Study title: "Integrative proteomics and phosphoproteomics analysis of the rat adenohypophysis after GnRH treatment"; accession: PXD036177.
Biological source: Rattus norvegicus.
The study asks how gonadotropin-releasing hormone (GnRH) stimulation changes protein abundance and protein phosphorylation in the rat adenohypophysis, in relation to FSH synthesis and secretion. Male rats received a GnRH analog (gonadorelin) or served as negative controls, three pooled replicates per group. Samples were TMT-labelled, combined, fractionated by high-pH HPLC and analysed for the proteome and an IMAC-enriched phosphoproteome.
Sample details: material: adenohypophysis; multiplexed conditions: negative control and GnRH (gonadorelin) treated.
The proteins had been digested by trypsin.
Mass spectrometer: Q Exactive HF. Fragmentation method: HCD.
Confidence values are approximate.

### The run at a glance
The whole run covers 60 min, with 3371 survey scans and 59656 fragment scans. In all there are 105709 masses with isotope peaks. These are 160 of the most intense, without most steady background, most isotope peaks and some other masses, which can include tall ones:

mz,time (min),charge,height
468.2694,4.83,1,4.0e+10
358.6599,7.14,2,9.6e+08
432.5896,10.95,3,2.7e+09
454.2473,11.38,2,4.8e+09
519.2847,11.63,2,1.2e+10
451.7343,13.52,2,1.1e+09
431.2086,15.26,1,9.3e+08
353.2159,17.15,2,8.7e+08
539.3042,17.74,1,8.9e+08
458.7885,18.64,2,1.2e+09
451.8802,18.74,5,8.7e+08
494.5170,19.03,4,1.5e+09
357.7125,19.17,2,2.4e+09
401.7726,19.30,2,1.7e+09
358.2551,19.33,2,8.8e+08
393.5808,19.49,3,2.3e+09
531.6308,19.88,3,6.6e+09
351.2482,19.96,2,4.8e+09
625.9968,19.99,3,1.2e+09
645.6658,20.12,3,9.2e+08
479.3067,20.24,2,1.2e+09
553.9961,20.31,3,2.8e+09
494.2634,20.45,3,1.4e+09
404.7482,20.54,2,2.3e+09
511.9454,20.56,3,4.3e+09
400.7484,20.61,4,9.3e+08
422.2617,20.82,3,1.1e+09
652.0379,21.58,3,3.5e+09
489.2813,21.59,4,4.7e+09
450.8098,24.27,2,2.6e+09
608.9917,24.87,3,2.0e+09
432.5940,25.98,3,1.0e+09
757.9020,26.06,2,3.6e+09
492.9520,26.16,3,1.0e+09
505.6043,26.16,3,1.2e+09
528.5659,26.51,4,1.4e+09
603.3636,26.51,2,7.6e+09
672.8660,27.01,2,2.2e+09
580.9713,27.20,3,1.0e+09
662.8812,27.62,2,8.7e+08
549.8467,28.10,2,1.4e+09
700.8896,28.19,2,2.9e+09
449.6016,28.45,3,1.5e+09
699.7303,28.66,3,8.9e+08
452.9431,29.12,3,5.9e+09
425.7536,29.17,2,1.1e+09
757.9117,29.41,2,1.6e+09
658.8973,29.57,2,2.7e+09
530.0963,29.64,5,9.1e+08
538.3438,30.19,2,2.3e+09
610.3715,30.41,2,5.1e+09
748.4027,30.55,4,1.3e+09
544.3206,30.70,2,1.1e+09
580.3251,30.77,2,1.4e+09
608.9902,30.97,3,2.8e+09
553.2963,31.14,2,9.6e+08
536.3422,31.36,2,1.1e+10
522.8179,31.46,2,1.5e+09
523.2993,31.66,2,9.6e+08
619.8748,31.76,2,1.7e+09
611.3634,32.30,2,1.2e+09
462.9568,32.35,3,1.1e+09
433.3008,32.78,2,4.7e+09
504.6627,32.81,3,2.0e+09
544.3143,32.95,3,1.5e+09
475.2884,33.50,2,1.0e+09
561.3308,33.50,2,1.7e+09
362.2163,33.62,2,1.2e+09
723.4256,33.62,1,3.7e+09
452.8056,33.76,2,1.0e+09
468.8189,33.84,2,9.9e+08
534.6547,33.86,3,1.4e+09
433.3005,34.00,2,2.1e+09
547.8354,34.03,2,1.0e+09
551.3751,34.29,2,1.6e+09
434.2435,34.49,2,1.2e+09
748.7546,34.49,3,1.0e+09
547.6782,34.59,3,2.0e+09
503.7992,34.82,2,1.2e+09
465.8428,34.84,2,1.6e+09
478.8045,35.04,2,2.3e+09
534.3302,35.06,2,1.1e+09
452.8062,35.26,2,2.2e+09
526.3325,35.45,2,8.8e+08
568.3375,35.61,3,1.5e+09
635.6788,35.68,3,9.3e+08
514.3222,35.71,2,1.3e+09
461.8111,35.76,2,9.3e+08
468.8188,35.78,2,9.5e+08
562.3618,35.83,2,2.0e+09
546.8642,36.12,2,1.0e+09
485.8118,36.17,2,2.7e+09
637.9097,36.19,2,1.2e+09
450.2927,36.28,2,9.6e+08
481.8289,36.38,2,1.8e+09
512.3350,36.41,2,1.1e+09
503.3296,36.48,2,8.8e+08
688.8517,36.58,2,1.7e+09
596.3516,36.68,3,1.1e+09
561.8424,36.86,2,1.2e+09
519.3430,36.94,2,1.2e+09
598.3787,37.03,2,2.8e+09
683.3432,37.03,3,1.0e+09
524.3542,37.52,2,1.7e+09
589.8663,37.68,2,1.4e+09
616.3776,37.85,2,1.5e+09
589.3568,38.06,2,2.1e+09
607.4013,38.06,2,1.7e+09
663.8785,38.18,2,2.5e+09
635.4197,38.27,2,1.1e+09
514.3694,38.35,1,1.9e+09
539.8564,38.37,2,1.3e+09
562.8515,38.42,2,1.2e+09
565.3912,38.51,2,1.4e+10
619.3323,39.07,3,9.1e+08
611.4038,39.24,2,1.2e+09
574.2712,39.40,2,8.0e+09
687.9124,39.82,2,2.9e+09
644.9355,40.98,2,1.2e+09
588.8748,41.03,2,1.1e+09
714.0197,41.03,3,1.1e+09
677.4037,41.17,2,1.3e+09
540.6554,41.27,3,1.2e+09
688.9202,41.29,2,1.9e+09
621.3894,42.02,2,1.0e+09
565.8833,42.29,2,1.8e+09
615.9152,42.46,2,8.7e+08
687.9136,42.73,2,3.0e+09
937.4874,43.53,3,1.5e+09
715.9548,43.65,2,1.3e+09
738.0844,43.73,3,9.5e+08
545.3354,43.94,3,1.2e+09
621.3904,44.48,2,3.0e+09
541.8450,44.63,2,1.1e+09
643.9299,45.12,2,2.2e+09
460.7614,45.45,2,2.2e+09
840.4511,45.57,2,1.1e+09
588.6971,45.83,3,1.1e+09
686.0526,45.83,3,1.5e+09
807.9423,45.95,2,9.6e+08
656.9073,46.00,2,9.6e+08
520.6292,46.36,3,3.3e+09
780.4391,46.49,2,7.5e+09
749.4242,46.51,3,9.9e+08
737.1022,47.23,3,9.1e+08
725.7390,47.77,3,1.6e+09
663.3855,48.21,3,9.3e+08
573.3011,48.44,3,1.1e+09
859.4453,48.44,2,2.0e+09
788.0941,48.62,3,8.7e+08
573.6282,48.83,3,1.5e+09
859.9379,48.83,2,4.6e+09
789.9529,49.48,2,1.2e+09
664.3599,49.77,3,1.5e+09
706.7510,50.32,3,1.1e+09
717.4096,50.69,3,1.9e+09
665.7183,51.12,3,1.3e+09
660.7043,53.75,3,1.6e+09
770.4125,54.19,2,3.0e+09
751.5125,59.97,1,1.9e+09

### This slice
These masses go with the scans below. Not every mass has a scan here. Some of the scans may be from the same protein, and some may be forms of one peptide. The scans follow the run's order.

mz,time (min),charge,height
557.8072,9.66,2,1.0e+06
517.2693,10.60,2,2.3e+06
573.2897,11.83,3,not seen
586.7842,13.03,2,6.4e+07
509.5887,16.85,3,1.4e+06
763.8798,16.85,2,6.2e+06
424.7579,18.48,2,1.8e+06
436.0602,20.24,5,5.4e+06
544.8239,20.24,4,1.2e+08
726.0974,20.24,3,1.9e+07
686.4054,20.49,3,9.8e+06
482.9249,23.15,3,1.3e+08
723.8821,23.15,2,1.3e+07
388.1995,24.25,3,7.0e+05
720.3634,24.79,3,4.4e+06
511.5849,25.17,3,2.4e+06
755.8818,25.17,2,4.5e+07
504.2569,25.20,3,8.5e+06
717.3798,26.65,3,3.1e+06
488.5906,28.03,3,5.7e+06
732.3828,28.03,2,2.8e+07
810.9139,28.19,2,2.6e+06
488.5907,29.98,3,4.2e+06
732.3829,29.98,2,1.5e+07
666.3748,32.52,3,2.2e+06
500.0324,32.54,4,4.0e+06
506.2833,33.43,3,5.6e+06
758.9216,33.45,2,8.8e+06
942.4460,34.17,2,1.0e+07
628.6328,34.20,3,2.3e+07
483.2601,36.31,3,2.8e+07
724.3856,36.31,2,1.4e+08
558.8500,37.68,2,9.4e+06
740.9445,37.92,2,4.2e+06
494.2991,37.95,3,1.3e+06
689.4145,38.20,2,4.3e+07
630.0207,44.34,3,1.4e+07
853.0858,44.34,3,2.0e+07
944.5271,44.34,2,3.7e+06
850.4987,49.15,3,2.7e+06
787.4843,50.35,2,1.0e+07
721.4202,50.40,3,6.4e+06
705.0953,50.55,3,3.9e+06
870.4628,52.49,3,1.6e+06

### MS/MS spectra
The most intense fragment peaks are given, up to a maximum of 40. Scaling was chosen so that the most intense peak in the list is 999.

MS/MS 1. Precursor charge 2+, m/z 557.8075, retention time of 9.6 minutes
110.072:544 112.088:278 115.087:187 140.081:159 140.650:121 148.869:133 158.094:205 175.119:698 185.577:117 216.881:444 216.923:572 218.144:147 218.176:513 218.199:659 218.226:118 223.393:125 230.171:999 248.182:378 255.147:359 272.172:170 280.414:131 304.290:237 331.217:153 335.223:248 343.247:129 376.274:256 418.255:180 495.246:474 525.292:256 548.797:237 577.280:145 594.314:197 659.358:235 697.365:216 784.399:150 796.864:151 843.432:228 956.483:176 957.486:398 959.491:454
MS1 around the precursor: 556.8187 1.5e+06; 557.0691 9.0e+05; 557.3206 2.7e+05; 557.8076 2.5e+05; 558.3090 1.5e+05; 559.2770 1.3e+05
Candidate sequences: {"[+229.1629]-TSPGSPSPR": 0.99}
Assignments:
230.171	cleaved tag
175.119	y1
255.147	y2-NH3
112.088	immonium R-NH3
548.797	parent-H2O++
659.358	b5
843.432	b7
697.365	y7
158.094	y1-NH3
418.255	b2
272.172	y2
331.217	b1
784.399	y8

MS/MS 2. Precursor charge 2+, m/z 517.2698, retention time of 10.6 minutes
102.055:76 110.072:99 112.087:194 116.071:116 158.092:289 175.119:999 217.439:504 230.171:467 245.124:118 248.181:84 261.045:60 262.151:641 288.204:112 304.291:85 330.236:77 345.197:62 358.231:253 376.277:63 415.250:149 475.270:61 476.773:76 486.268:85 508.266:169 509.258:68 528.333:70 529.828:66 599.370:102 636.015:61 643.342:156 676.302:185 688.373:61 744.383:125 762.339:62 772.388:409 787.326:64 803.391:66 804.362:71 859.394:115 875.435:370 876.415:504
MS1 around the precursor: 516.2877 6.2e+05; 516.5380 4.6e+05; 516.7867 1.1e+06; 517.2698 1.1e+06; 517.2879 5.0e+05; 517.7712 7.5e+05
Candidate sequences: {"[+229.1629]-QGPMESR": 0.95}
Assignments:
175.119	y1
262.151	y2
230.171	cleaved tag
772.388	b5
158.092	y1-NH3
358.231	b1
112.087	immonium R-NH3
676.302	y6
508.266	parent-H2O++
643.342	b4
415.250	b2
245.124	y2-NH3
330.236	a1
102.055	immonium E

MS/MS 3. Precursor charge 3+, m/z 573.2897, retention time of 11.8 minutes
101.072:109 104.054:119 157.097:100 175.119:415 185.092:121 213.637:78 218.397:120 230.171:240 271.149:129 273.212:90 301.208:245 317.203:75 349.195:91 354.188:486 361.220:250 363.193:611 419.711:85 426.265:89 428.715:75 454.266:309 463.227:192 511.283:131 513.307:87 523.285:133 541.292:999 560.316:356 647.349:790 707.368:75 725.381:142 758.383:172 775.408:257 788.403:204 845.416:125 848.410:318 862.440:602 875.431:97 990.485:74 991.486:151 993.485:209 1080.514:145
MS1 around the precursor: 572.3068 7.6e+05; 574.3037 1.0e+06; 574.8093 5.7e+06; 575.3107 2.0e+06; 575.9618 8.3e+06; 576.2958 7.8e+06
Candidate sequences: {"[+229.1629]-SHSPSMSQSGSQLR": 0.99}
Assignments:
541.292	b3
647.349	y6
363.193	b5++
862.440	y8
354.188	b5-H2O++
175.119	y1
560.316	y5
454.266	b2
775.408	y7
230.171	cleaved tag
993.485	y9
463.227	b7-H2O++
758.383	y7-NH3
1080.514	y10
725.381	b5
523.285	b3-H2O
271.149	b3++
845.416	y8-NH3
185.092	internal-SP
104.054	immonium M
101.072	immonium Q
157.097	internal-SP-CO
426.265	a2
419.711	b6-H2O++
317.203	b1
428.715	b6++
707.368	b5-H2O

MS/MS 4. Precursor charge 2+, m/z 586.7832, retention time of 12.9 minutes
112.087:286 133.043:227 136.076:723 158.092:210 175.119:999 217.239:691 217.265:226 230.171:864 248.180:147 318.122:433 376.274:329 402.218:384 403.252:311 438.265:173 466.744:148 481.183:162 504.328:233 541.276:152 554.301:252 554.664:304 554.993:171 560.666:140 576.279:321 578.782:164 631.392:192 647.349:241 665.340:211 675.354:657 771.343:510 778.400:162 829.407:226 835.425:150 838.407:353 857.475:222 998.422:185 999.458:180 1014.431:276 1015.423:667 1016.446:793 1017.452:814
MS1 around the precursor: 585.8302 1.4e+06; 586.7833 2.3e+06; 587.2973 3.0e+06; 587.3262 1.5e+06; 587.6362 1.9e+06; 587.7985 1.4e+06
Candidate sequences: {"[+229.1629]-GDSSVYC[+57.0215]R": 0.95}
Assignments:
175.119	y1
230.171	cleaved tag
136.076	immonium Y
675.354	b5
771.343	y6
318.122	y2-NH3
402.218	b2
838.407	b6
576.279	b4
112.087	immonium R-NH3
133.043	immonium C(cam)
158.092	y1-NH3
481.183	y3-NH3

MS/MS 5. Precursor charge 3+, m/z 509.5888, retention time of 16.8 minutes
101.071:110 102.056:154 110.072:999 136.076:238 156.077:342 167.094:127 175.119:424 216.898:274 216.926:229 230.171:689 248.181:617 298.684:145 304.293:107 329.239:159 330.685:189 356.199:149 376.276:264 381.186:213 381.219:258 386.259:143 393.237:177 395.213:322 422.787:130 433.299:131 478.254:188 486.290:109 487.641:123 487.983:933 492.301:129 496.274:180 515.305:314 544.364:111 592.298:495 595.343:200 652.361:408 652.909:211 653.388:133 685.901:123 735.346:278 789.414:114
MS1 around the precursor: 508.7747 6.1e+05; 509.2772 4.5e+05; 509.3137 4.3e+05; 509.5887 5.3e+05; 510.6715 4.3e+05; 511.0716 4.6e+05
Candidate sequences: {"[+229.1629]-TM[+15.9949]NISPEQPQH": 0.99}
Assignments:
110.072	immonium H
230.171	cleaved tag
592.298	b3
156.077	y1
735.346	y6
381.186	y3
478.254	b2
102.056	immonium E
101.071	immonium Q

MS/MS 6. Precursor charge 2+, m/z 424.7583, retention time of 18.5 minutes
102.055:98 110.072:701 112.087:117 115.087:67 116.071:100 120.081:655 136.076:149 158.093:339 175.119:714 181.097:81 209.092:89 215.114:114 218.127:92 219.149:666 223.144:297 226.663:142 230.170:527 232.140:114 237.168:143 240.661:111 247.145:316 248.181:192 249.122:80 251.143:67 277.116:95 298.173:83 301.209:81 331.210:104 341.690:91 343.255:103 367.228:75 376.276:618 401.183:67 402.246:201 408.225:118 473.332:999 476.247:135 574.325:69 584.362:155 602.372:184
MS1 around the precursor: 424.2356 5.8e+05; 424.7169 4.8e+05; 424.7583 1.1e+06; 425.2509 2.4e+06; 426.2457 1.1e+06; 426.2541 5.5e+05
Candidate sequences: unidentified

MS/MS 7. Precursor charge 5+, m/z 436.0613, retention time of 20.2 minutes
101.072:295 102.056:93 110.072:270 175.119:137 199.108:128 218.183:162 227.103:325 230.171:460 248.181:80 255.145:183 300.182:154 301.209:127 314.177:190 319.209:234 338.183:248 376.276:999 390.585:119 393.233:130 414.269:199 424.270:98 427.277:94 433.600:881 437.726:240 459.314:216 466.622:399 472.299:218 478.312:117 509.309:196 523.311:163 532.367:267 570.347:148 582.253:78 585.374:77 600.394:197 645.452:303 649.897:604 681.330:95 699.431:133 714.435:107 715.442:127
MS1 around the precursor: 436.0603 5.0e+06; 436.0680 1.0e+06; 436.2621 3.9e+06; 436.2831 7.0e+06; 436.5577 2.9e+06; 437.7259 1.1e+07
Candidate sequences: {"[+229.1629]-RK[+229.1629]PDTIEVQQM[+15.9949]K[+229.1629]": 0.99}
Assignments:
376.276	y1
433.600	b7+++
649.897	b7++
230.171	cleaved tag
466.622	b8+++
101.072	immonium Q
319.209	b4+++
459.314	y2-CH4SO
509.309	b9+++
523.311	y2
570.347	internal-K[+229.1629]PD
699.431	b8++
390.585	b6+++
478.312	b4++
102.056	immonium E
585.374	b6++

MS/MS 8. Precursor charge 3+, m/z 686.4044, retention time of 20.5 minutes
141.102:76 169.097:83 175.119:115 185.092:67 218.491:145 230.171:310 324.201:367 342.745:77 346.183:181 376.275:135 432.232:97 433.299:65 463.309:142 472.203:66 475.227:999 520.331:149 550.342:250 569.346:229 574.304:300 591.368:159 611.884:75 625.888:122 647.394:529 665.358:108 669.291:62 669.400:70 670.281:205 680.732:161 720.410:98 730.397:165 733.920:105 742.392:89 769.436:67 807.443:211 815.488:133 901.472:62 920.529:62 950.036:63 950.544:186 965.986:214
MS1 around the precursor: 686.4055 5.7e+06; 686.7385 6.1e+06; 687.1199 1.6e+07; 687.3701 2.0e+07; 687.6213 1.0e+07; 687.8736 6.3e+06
Candidate sequences: {"[+229.1629]-PK[+229.1629]PNQNLSEASGK[+229.1629]": 0.99}
Assignments:
230.171	cleaved tag
569.346	b6++
807.443	y6
680.732	parent-NH3+++
591.368	y4
520.331	y3
376.275	y1
625.888	b7++
733.920	b9++
720.410	y5
342.745	b2++
669.400	b8++
769.436	b10++
433.299	y2
920.529	y7

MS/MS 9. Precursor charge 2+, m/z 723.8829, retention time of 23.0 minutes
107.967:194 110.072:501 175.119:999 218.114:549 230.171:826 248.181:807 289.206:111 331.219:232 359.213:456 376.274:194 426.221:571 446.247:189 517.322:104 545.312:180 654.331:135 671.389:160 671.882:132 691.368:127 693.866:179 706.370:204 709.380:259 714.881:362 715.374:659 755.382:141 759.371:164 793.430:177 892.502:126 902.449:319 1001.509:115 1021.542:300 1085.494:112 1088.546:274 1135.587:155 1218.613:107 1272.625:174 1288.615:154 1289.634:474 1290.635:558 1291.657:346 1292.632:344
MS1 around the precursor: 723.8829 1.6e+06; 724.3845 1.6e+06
Candidate sequences: {"[+229.1629]-ESVFTVEGGHR": 0.99}
Assignments:
175.119	y1
230.171	cleaved tag
715.374	parent-NH3++
426.221	y4
110.072	immonium H
359.213	b1
714.881	parent-H2O++
902.449	y8
1021.542	b7
1088.546	y10
331.219	a1
446.247	b2
545.312	b3
793.430	b5
1135.587	b9
755.382	y7
654.331	y6
892.502	b6
1001.509	y9
517.322	a3

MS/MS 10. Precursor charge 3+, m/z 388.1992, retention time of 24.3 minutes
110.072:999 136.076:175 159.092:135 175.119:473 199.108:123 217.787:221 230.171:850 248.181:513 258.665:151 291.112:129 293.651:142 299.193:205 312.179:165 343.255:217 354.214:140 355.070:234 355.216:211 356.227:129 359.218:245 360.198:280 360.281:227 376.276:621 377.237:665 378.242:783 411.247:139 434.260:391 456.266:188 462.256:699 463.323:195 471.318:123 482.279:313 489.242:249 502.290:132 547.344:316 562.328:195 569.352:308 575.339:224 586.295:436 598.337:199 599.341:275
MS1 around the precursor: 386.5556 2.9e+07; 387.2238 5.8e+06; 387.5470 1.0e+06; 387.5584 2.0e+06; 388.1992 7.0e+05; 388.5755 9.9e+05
Candidate sequences: not identified

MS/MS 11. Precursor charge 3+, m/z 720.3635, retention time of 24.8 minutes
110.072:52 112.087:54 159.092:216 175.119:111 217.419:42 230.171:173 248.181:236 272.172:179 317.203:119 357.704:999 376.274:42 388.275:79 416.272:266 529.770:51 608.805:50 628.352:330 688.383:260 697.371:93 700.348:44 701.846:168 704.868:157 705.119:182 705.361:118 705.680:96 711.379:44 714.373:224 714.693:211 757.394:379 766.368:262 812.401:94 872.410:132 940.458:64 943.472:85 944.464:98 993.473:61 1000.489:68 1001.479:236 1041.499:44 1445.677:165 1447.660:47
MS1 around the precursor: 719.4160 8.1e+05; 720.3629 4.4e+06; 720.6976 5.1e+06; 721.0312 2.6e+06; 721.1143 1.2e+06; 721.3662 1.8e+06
Candidate sequences: {"[+229.1629]-SVPDEWGTTQDGQTRPR": 0.99}
Assignments:
357.704	y6++
757.394	b5
628.352	b4
416.272	b2
766.368	y13++
159.092	immonium W
714.693	parent-NH3+++
272.172	y2
230.171	cleaved tag
701.846	y12++
1445.677	b11
872.410	y15++
317.203	b1
175.119	y1
944.464	b15++
812.401	y7-NH3
697.371	y6-NH3
943.472	b6
388.275	a2
1000.489	b7
940.458	y8-NH3
112.087	immonium R-NH3
529.770	y9++
608.805	y11++
1041.499	y9-NH3

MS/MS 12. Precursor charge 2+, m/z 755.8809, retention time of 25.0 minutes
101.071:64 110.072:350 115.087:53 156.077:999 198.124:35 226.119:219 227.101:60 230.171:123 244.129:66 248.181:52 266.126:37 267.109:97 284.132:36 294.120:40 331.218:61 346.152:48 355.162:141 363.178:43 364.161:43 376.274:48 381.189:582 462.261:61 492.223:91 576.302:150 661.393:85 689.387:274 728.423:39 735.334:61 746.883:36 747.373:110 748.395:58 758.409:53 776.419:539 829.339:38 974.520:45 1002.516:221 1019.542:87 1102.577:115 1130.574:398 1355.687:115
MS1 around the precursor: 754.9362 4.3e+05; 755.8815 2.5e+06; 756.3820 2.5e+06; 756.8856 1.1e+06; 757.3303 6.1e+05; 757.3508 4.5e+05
Against scan 5, the neutral mass is about 16.00 Da lighter. Shared peaks include that scan's y1 and y3. Moved by the same mass: that scan's b2 to 462.261, b3 to 576.302.
Candidate sequences: {"[+229.1629]-TMNISPEQPQH": 0.99}
Assignments:
156.077	y1
381.189	y3
776.419	b5
1130.574	b8
110.072	immonium H
689.387	b4
1002.516	b7
226.119	internal-QP
576.302	b3
355.162	internal-PEQ
230.171	cleaved tag
1102.577	a8
1355.687	b10
747.373	parent-NH3++
267.109	y2-NH3
492.223	y4-NH3
661.393	a4
101.071	immonium Q
462.261	b2
331.218	b1
227.101	internal-PE
758.409	b5-H2O
974.520	a7
364.161	y3-NH3
363.178	y3-H2O
266.126	y2-H2O
284.132	y2
746.883	parent-H2O++
198.124	internal-QP-CO

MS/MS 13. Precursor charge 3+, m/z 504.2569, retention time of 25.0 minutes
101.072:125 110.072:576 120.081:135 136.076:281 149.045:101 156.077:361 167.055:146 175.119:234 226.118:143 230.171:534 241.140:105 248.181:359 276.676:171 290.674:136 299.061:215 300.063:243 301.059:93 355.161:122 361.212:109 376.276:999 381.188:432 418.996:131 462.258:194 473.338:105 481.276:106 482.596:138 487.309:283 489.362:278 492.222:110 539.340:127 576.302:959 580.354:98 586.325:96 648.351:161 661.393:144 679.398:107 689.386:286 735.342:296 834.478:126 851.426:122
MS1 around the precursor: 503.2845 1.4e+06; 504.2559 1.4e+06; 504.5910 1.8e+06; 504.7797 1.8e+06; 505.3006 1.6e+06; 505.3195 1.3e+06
The same neutral mass as scan 12, in a different charge state and at about the same time. Recurring here: that scan's b2, b3, b4, y1 and y3.
Candidate sequences: {"[+229.1629]-TMNISPEQPQH": 0.98}
Assignments:
576.302	b3
110.072	immonium H
230.171	cleaved tag
381.188	y3
156.077	y1
735.342	y6
689.386	b4
462.258	b2
661.393	a4
101.072	immonium Q
355.161	internal-PEQ
492.222	y4-NH3

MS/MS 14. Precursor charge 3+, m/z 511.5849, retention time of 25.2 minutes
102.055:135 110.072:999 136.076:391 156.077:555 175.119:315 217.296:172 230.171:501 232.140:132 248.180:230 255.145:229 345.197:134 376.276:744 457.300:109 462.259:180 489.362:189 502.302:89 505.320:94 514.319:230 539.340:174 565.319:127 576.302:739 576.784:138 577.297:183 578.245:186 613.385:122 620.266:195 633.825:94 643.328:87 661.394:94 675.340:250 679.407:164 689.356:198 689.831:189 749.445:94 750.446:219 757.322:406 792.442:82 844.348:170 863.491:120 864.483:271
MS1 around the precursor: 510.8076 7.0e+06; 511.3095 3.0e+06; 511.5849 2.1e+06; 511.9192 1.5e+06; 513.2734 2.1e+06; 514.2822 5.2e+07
Compared with scan 13, this peptide measures about 21.98 Da heavier. Recurring here: that scan's b2, b3 and y1. Moved by the same mass: scan 13's y6 to 757.322.
Candidate sequences: {"[+229.1629]-TMNISPEQPQH + a sodium ion in place of a proton (+21.982 Da) (site open)": 0.90}
Assignments:
110.072	immonium H
576.302	b3
156.077	y1
230.171	cleaved tag
757.322	y6
462.259	b2
844.348	y7

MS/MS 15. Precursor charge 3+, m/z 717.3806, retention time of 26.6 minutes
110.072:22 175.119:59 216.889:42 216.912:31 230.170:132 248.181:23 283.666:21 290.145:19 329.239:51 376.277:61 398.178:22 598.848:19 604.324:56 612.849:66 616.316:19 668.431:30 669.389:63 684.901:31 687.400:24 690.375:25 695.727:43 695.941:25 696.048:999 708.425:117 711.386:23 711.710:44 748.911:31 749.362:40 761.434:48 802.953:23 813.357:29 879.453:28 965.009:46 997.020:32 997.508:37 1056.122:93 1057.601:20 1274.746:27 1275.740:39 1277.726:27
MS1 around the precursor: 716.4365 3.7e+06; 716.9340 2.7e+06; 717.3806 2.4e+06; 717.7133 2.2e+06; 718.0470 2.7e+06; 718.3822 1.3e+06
Candidate sequences: {"[+229.1629]-VLSRPNAQELPSM[+31.9898]YQR": 0.40}
Assignments:
230.170	cleaved tag
612.849	b9++
669.389	b10++
175.119	y1
329.239	b1
761.434	b12++
711.710	parent-NH3+++
668.431	b4-NH3
813.357	y6
398.178	y6-H2O++

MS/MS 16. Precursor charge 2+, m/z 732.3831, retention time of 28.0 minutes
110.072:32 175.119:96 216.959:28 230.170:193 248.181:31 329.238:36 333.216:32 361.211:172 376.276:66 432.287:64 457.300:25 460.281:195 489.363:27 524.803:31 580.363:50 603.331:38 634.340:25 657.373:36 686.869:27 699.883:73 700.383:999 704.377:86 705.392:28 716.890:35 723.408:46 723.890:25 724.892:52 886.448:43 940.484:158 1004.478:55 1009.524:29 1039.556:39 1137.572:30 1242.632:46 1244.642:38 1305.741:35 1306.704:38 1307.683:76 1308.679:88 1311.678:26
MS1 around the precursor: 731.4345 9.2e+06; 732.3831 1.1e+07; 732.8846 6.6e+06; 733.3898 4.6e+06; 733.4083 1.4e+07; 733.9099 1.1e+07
Candidate sequences: {"[+229.1629]-MVPTGM[+15.9949]GAGLER": 0.90}
Assignments:
700.383	parent-CH4SO++
460.281	b2
230.170	cleaved tag
361.211	b1
940.484	y10-CH4SO
175.119	y1
432.287	a2
1004.478	y10
1039.556	y11-CH4SO
333.216	a1

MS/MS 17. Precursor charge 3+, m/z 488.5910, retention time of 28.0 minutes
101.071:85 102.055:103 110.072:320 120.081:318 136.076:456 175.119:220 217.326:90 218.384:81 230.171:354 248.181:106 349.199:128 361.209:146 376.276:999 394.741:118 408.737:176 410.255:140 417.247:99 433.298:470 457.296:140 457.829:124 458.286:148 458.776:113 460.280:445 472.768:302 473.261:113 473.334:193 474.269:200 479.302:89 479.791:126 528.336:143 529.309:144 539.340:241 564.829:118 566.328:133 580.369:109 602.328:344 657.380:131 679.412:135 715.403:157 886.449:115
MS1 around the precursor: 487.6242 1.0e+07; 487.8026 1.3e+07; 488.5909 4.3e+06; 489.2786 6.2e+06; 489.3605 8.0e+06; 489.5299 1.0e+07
Same neutral mass as scan 16, at another charge and at about the same time. Recurring here: scan 16's b1, b2 and y1.
Candidate sequences: {"[+229.1629]-MVPTGM[+15.9949]GAGLER": 0.99}
Assignments:
460.280	b2
230.171	cleaved tag
602.328	y6
175.119	y1
474.269	y4
715.403	b5
361.209	b1
102.055	immonium E
417.247	y3

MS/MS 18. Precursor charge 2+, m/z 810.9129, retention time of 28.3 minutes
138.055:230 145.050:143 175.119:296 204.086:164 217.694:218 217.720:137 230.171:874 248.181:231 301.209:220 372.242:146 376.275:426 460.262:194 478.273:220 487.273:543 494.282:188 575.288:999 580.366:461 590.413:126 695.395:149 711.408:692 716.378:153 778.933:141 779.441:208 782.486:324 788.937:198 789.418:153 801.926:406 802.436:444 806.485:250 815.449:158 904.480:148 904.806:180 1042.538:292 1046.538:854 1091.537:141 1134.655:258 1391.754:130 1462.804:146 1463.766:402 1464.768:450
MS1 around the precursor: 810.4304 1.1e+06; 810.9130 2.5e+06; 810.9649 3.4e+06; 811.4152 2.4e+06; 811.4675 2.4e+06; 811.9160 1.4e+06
Candidate sequences: no confident match

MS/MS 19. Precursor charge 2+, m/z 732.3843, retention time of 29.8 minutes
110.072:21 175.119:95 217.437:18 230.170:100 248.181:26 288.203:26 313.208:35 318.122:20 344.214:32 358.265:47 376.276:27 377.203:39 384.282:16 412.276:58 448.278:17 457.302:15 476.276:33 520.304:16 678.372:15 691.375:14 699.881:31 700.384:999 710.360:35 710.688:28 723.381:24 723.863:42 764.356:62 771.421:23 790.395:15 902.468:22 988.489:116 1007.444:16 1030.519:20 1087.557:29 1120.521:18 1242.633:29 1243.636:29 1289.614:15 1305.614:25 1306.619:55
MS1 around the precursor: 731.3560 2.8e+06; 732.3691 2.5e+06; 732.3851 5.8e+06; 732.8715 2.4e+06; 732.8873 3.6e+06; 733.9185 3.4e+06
Candidate sequences: {"[+229.1629]-M[+15.9949]VPTGMGAGLER": 0.90}
Assignments:
988.489	y10
230.170	cleaved tag
175.119	y1
412.276	b2-CH4SO
723.863	parent-NH3++
377.203	b1
476.276	b2
1087.557	y11
723.381	parent-H2O++
448.278	a2
790.395	y8
Probably co-isolated: [+229.1629]-NLQDAMQVC[+57.0215]R (2+, m/z 732.37): b4 700.384, y6 764.356, b5 771.421, b6 902.468, y8 1007.444, b7 1030.519, y9 1120.521, b9 1289.614

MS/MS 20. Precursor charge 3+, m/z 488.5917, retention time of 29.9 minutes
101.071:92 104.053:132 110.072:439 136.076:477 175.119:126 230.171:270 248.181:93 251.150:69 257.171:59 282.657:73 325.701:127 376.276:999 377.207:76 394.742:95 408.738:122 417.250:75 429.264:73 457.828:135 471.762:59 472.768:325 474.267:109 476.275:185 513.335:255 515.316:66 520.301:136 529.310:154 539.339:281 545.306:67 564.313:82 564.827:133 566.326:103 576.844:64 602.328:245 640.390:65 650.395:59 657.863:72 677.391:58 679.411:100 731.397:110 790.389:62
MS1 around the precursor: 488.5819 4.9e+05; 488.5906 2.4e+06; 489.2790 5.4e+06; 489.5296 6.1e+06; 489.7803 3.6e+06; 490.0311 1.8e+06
The same neutral mass as scan 19, at another charge and at about the same time. Shared peaks include scan 19's b1, b2, y1 and y8.
Candidate sequences: {"[+229.1629]-M[+15.9949]VPTGMGAGLER": 0.99}
Assignments:
230.171	cleaved tag
602.328	y6
476.275	b2
104.053	immonium M
175.119	y1
731.397	b5
474.267	y4
377.207	b1
417.250	y3
545.306	y5
790.389	y8

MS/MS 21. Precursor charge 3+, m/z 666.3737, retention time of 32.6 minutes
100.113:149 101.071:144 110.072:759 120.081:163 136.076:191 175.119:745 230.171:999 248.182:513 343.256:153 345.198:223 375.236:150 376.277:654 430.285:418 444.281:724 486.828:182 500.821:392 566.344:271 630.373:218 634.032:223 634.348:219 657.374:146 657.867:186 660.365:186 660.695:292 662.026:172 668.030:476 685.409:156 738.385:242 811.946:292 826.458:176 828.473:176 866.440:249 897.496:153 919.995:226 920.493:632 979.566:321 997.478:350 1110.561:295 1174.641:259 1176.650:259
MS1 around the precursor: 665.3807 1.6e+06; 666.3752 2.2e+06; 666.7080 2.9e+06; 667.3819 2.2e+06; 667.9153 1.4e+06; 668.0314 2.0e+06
Candidate sequences: {"[+229.1629]-K[+229.1629]YHLMQFSEVTR": 0.99}
Assignments:
230.171	cleaved tag
110.072	immonium H
175.119	y1
444.281	b3++
500.821	b4++
997.478	y8
1110.561	y9
660.695	parent-NH3+++
811.946	b9++
566.344	b5++
866.440	y7
738.385	y6
630.373	b6++
136.076	immonium Y
660.365	parent-H2O+++
120.081	immonium F
375.236	y3
101.071	immonium Q

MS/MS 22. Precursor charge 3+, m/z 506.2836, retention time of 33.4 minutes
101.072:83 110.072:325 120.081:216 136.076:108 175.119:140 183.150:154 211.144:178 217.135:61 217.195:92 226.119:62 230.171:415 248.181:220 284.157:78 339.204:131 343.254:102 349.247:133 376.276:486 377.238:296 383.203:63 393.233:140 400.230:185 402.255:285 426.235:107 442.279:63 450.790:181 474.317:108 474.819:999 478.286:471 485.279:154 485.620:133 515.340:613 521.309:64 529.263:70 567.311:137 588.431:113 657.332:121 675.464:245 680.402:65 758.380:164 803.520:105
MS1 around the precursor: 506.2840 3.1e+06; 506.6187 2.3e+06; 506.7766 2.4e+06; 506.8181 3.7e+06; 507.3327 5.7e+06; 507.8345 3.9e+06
Candidate sequences: {"[+229.1629]-TAIPFTQEPQR": 0.99}
Assignments:
515.340	b3
230.171	cleaved tag
402.255	b2
120.081	immonium F
400.230	y3
758.380	y6
175.119	y1
657.332	y5
101.072	immonium Q
383.203	y3-NH3

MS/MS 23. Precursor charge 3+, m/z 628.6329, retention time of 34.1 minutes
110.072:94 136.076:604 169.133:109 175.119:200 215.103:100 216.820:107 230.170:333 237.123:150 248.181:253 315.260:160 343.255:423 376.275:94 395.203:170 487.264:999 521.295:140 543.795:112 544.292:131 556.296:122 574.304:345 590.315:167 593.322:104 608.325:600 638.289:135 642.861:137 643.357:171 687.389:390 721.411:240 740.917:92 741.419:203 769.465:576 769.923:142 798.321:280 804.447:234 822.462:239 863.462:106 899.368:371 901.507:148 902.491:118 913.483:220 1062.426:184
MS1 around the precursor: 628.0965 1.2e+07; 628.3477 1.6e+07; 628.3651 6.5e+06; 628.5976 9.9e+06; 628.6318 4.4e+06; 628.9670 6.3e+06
Candidate sequences: {"[+229.1629]-FGSSITYTC[+57.0215]NEGYR": 0.99}
Assignments:
136.076	immonium Y
608.325	b4
899.368	y7
230.170	cleaved tag
798.321	y6
721.411	b5
822.462	b6
804.447	b6-H2O
175.119	y1
1062.426	y8
395.203	y3
590.315	b4-H2O
521.295	b3
638.289	y5

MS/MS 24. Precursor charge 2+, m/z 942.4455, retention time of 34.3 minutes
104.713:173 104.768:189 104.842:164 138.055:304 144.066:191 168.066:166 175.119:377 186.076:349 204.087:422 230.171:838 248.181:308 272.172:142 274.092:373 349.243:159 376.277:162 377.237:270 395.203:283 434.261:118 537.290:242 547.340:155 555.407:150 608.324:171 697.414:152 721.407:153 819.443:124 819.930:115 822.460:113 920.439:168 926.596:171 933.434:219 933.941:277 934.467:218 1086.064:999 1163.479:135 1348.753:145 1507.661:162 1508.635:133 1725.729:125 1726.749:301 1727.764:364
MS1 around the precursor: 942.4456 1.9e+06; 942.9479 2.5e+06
Same neutral mass as scan 23, in a different charge state and at about the same time. The peaks in common include scan 23's b4, b5, b6, y1 and y3.
Candidate sequences: {"[+229.1629]-FGSSITYTC[+57.0215]NEGYR": 0.99}
Assignments:
230.171	cleaved tag
175.119	y1
395.203	y3
933.941	parent-NH3++
377.237	b1
933.434	parent-H2O++
608.324	b4
1507.661	y13
349.243	a1
721.407	b5
1163.479	y9
434.261	b2
822.460	b6

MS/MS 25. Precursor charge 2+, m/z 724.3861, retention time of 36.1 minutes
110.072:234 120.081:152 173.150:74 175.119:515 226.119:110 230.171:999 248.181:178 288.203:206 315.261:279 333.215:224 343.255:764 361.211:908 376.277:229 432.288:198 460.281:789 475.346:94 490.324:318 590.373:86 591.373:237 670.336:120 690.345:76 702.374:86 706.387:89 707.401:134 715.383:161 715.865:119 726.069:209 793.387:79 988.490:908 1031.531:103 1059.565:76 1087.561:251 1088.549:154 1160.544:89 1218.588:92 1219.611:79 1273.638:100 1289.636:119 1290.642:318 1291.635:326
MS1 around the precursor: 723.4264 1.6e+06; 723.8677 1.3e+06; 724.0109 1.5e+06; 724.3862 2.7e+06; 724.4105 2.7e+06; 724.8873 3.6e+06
Compared with scan 17, this peptide measures about 15.99 Da lighter. Recurring here: scan 17's b1, b2 and y1.
Candidate sequences: {"[+229.1629]-MVPTGMGAGLER": 0.90}
Assignments:
230.171	cleaved tag
988.490	y10
361.211	b1
460.281	b2
175.119	y1
1087.561	y11
333.215	a1
432.288	a2
715.383	parent-H2O++
715.865	parent-NH3++
1031.531	b9

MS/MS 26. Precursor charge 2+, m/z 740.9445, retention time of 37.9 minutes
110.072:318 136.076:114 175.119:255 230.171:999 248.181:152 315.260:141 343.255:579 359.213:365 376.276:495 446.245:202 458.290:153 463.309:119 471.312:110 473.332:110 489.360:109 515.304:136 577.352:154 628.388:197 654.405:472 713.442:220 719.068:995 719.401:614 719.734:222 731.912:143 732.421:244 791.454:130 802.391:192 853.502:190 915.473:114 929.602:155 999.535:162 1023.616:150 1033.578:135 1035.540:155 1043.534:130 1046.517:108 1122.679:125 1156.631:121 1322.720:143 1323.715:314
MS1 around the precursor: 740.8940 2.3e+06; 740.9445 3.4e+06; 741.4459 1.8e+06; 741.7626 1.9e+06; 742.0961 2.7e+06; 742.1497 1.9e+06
Candidate sequences: {"[+229.1629]-EVGIYLNSK[+229.1629]": 0.99}
Assignments:
230.171	cleaved tag
376.276	y1
359.213	b1
628.388	b4
853.502	y5
577.352	y3
1023.616	y7
515.304	b3
791.454	b5
1122.679	y8
463.309	y2
136.076	immonium Y

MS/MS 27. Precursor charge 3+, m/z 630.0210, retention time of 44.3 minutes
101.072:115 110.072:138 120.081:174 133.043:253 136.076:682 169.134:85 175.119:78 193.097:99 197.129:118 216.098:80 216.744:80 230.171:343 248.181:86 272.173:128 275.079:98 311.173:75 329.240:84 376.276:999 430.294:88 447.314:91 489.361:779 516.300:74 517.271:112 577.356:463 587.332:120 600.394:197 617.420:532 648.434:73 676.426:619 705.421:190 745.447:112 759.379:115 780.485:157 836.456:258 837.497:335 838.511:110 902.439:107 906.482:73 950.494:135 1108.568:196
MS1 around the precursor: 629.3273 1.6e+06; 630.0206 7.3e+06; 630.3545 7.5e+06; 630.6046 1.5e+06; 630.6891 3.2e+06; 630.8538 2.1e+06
Candidate sequences: {"[+229.1629]-VTFVC[+57.0215]NTGYQLK[+229.1629]": 0.99}
Assignments:
376.276	y1
489.361	y2
136.076	immonium Y
676.426	b4
617.420	y3
577.356	b3
230.171	cleaved tag
837.497	y5
836.456	b5
133.043	immonium C(cam)
600.394	y3-NH3
1108.568	b8
120.081	immonium F
780.485	y4
950.494	b6
101.072	immonium Q
329.240	b1
216.098	internal-NT
648.434	a4

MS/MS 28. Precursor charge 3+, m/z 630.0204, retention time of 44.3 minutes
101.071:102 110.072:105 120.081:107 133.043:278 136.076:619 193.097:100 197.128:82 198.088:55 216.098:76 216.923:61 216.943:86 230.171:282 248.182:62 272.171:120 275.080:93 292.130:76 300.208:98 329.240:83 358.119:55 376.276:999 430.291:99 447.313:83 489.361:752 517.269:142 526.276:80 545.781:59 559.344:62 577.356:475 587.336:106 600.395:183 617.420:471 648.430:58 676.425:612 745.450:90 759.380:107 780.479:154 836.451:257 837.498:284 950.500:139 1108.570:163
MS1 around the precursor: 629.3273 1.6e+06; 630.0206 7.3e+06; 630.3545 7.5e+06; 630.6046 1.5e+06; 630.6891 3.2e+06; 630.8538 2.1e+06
Same precursor as scan 27 and at about the same time. Recurring here: scan 27's b5, b6, b8, y1, y2, y3, y4 and y5.
Candidate sequences: {"[+229.1629]-VTFVC[+57.0215]NTGYQLK[+229.1629]": 0.99}
Assignments:
376.276	y1
489.361	y2
136.076	immonium Y
676.425	b4
577.356	b3
617.420	y3
837.498	y5
230.171	cleaved tag
133.043	immonium C(cam)
836.451	b5
600.395	y3-NH3
1108.570	b8
780.479	y4
950.500	b6
120.081	immonium F
101.071	immonium Q
430.291	b2
275.080	internal-C[+57.0215]N
329.240	b1
216.098	internal-NT
292.130	internal-YQ
559.344	b3-H2O
648.430	a4
198.088	internal-NT-H2O

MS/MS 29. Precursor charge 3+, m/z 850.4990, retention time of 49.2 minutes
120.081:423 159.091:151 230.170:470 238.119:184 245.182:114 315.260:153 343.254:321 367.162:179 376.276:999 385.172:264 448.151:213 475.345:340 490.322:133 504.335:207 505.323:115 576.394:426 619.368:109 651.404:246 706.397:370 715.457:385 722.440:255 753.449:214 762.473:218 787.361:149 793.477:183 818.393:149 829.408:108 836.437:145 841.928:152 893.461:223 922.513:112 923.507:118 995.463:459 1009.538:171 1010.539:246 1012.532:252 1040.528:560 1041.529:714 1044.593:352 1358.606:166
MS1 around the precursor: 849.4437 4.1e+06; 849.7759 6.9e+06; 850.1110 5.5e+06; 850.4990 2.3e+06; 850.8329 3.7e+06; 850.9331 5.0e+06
Candidate sequences: {"[+229.1629]-LFEPSLQPPVIQQQPLEK[+229.1629]": 0.85}
Assignments:
376.276	y1
230.170	cleaved tag
120.081	immonium F
715.457	y4
1044.593	b7
343.254	b1
753.449	y11++
315.260	a1
490.322	b2
505.323	y2
619.368	b3
Probably co-isolated: [+229.1629]-LSYQDGFPGTEISC[+57.0215]WTVK[+229.1629] (3+, m/z 849.44): y2 475.345, y3 576.394, y4 762.473, b5 836.437, b6 893.461, y6 1009.538, b7 1040.528

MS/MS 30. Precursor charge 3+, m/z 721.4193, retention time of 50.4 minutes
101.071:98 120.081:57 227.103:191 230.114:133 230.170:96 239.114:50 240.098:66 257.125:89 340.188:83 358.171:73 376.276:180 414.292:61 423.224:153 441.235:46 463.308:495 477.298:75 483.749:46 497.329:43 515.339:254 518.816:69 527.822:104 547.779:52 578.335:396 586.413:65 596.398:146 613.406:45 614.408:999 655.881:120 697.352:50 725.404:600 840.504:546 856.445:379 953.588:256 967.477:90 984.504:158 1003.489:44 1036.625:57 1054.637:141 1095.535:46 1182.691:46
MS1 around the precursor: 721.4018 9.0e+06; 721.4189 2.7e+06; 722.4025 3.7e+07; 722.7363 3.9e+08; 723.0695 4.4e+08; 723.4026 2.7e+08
Candidate sequences: {"[+229.1629]-VASEEEEVPLVVYLK[+229.1629]": 0.40}
Assignments:
376.276	y1
230.170	cleaved tag
1003.489	b7

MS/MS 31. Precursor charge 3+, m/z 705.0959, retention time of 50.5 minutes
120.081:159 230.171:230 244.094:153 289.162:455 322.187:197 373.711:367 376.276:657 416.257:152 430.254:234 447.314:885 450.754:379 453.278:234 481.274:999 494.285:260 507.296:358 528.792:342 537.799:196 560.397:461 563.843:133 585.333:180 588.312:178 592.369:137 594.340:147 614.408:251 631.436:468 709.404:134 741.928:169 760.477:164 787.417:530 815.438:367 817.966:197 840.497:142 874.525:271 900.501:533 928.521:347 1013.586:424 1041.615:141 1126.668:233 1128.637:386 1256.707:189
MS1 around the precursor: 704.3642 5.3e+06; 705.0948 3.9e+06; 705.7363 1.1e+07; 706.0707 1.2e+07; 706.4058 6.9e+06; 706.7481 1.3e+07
Candidate sequences: {"[+229.1629]-AVSEGNLLLLNEALAK[+229.1629]": 0.99}
Assignments:
447.314	y2
376.276	y1
900.501	b7
787.417	b6
631.436	y4
560.397	y3
1013.586	b8
874.525	y6
614.408	y4-NH3
1126.668	b9
230.171	cleaved tag
760.477	y5

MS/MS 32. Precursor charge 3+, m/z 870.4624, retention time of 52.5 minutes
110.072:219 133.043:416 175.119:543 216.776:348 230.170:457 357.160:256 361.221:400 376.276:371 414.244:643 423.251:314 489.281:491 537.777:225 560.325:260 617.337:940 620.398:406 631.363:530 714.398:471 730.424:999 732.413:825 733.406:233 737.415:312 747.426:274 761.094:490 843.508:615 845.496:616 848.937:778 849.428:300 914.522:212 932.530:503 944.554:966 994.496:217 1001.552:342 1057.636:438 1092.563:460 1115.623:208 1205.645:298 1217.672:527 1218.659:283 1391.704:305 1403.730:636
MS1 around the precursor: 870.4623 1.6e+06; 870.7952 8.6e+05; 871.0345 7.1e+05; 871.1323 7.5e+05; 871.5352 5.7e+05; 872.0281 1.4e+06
Candidate sequences: {"[+229.1629]-ATSAATLSC[+57.0215]LGEC[+57.0215]LTLLQQSVR with an M+1 precursor": 0.99}
Assignments:
730.424	y6
944.554	y8
617.337	y5
732.413	b6
1403.730	y12
845.496	b7
843.508	y7
175.119	y1
631.363	b5
1217.672	y10
932.530	b8
714.398	b6-H2O
1092.563	b9
230.170	cleaved tag
1057.636	y9
133.043	immonium C(cam)
361.221	y3
1391.704	b12
1205.645	b10
560.325	b4
914.522	b8-H2O

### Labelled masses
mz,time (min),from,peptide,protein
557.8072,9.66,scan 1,[+229.1629]-TSPGSPSPR,Lmo7
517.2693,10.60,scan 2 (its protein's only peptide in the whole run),[+229.1629]-QGPMESR,Osbpl10 (rests on one peptide)
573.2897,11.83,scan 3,[+229.1629]-SHSPSMSQSGSQLR,Lmo7
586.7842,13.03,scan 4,[+229.1629]-GDSSVYC[+57.0215]R,Cr1l
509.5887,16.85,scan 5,[+229.1629]-TM[+15.9949]NISPEQPQH,Sec23ip
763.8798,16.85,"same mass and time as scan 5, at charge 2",[+229.1629]-TM[+15.9949]NISPEQPQH,Sec23ip
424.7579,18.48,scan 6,unknown,-
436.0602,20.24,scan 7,[+229.1629]-RK[+229.1629]PDTIEVQQM[+15.9949]K[+229.1629],Msn (or a close relative)
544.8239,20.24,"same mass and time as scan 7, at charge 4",[+229.1629]-RK[+229.1629]PDTIEVQQM[+15.9949]K[+229.1629],Msn (or a close relative)
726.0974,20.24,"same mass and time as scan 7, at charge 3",[+229.1629]-RK[+229.1629]PDTIEVQQM[+15.9949]K[+229.1629],Msn (or a close relative)
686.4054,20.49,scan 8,[+229.1629]-PK[+229.1629]PNQNLSEASGK[+229.1629],Synpo
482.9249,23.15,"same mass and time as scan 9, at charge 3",[+229.1629]-ESVFTVEGGHR,Phb2
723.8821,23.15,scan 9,[+229.1629]-ESVFTVEGGHR,Phb2
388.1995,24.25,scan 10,unknown,-
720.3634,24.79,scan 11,[+229.1629]-SVPDEWGTTQDGQTRPR,Sec23ip
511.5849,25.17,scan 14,"[+229.1629]-TMNISPEQPQH plus a sodium ion in place of a proton (+21.982 Da), site not determined",Sec23ip
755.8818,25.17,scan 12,[+229.1629]-TMNISPEQPQH,Sec23ip
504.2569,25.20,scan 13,[+229.1629]-TMNISPEQPQH,Sec23ip
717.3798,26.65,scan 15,[+229.1629]-VLSRPNAQELPSM[+31.9898]YQR (only a guess),"Phb2, if the peptide is right"
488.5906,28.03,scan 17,[+229.1629]-MVPTGM[+15.9949]GAGLER,Hnrnpm
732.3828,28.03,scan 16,[+229.1629]-MVPTGM[+15.9949]GAGLER,Hnrnpm
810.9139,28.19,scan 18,unknown,-
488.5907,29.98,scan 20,[+229.1629]-M[+15.9949]VPTGMGAGLER,Hnrnpm
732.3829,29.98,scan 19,[+229.1629]-M[+15.9949]VPTGMGAGLER,Hnrnpm
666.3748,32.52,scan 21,[+229.1629]-K[+229.1629]YHLMQFSEVTR,Pcid2
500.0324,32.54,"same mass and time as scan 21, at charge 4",[+229.1629]-K[+229.1629]YHLMQFSEVTR,Pcid2
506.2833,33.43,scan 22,[+229.1629]-TAIPFTQEPQR,a variant or close relative of Cyfip1
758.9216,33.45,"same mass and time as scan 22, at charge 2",[+229.1629]-TAIPFTQEPQR,a variant or close relative of Cyfip1
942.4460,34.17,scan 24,[+229.1629]-FGSSITYTC[+57.0215]NEGYR,Cr1l
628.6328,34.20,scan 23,[+229.1629]-FGSSITYTC[+57.0215]NEGYR,Cr1l
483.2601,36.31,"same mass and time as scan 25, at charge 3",[+229.1629]-MVPTGMGAGLER,Hnrnpm
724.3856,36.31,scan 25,[+229.1629]-MVPTGMGAGLER,Hnrnpm
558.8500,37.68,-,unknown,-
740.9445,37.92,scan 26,[+229.1629]-EVGIYLNSK[+229.1629],Cr1l
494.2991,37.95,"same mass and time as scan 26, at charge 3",[+229.1629]-EVGIYLNSK[+229.1629],Cr1l
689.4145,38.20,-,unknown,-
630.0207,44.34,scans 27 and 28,[+229.1629]-VTFVC[+57.0215]NTGYQLK[+229.1629],Cr1l
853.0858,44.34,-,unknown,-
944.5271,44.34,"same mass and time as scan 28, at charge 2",[+229.1629]-VTFVC[+57.0215]NTGYQLK[+229.1629],Cr1l
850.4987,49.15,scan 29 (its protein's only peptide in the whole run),[+229.1629]-LFEPSLQPPVIQQQPLEK[+229.1629],Smg7 (rests on one peptide)
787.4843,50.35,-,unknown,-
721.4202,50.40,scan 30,[+229.1629]-VASEEEEVPLVVYLK[+229.1629] (only a guess),"Synpo, if the peptide is right"
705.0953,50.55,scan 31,[+229.1629]-AVSEGNLLLLNEALAK[+229.1629],Pcid2
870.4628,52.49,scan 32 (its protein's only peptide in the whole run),[+229.1629]-ATSAATLSC[+57.0215]LGEC[+57.0215]LTLLQQSVR with an M+1 precursor,Osbpl10 (rests on one peptide)

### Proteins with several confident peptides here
- Scans 1 and 3: 2 peptides of LIM domain 7 (Lmo7, A0ABK0LP56). These scans cover residues 1628-1650 of its 1729 residues.
- Scans 2 and 32: 2 peptides of Oxysterol-binding protein (Osbpl10, F1LWM8). These scans cover residues 282-303 and 695-701 of its 766 residues.
- Scans 4, 23, 24, 26, 27 and 28: 4 peptides of Complement component receptor 1-like protein (Cr1l, Q63135). These scans cover residues 118-131, 269-276, 318-329 and 520-528 of its 559 residues.
- Scans 5, 11, 12, 13 and 14: 2 peptides of SEC23-interacting protein (Sec23ip, G3V8Q8). These scans cover residues 403-419 and 989-999 of its 999 residues.
- Scans 21 and 31: 2 peptides of PCI domain-containing protein 2 (Pcid2, A0ABK0LYJ9). These scans cover residues 273-300 of its 414 residues.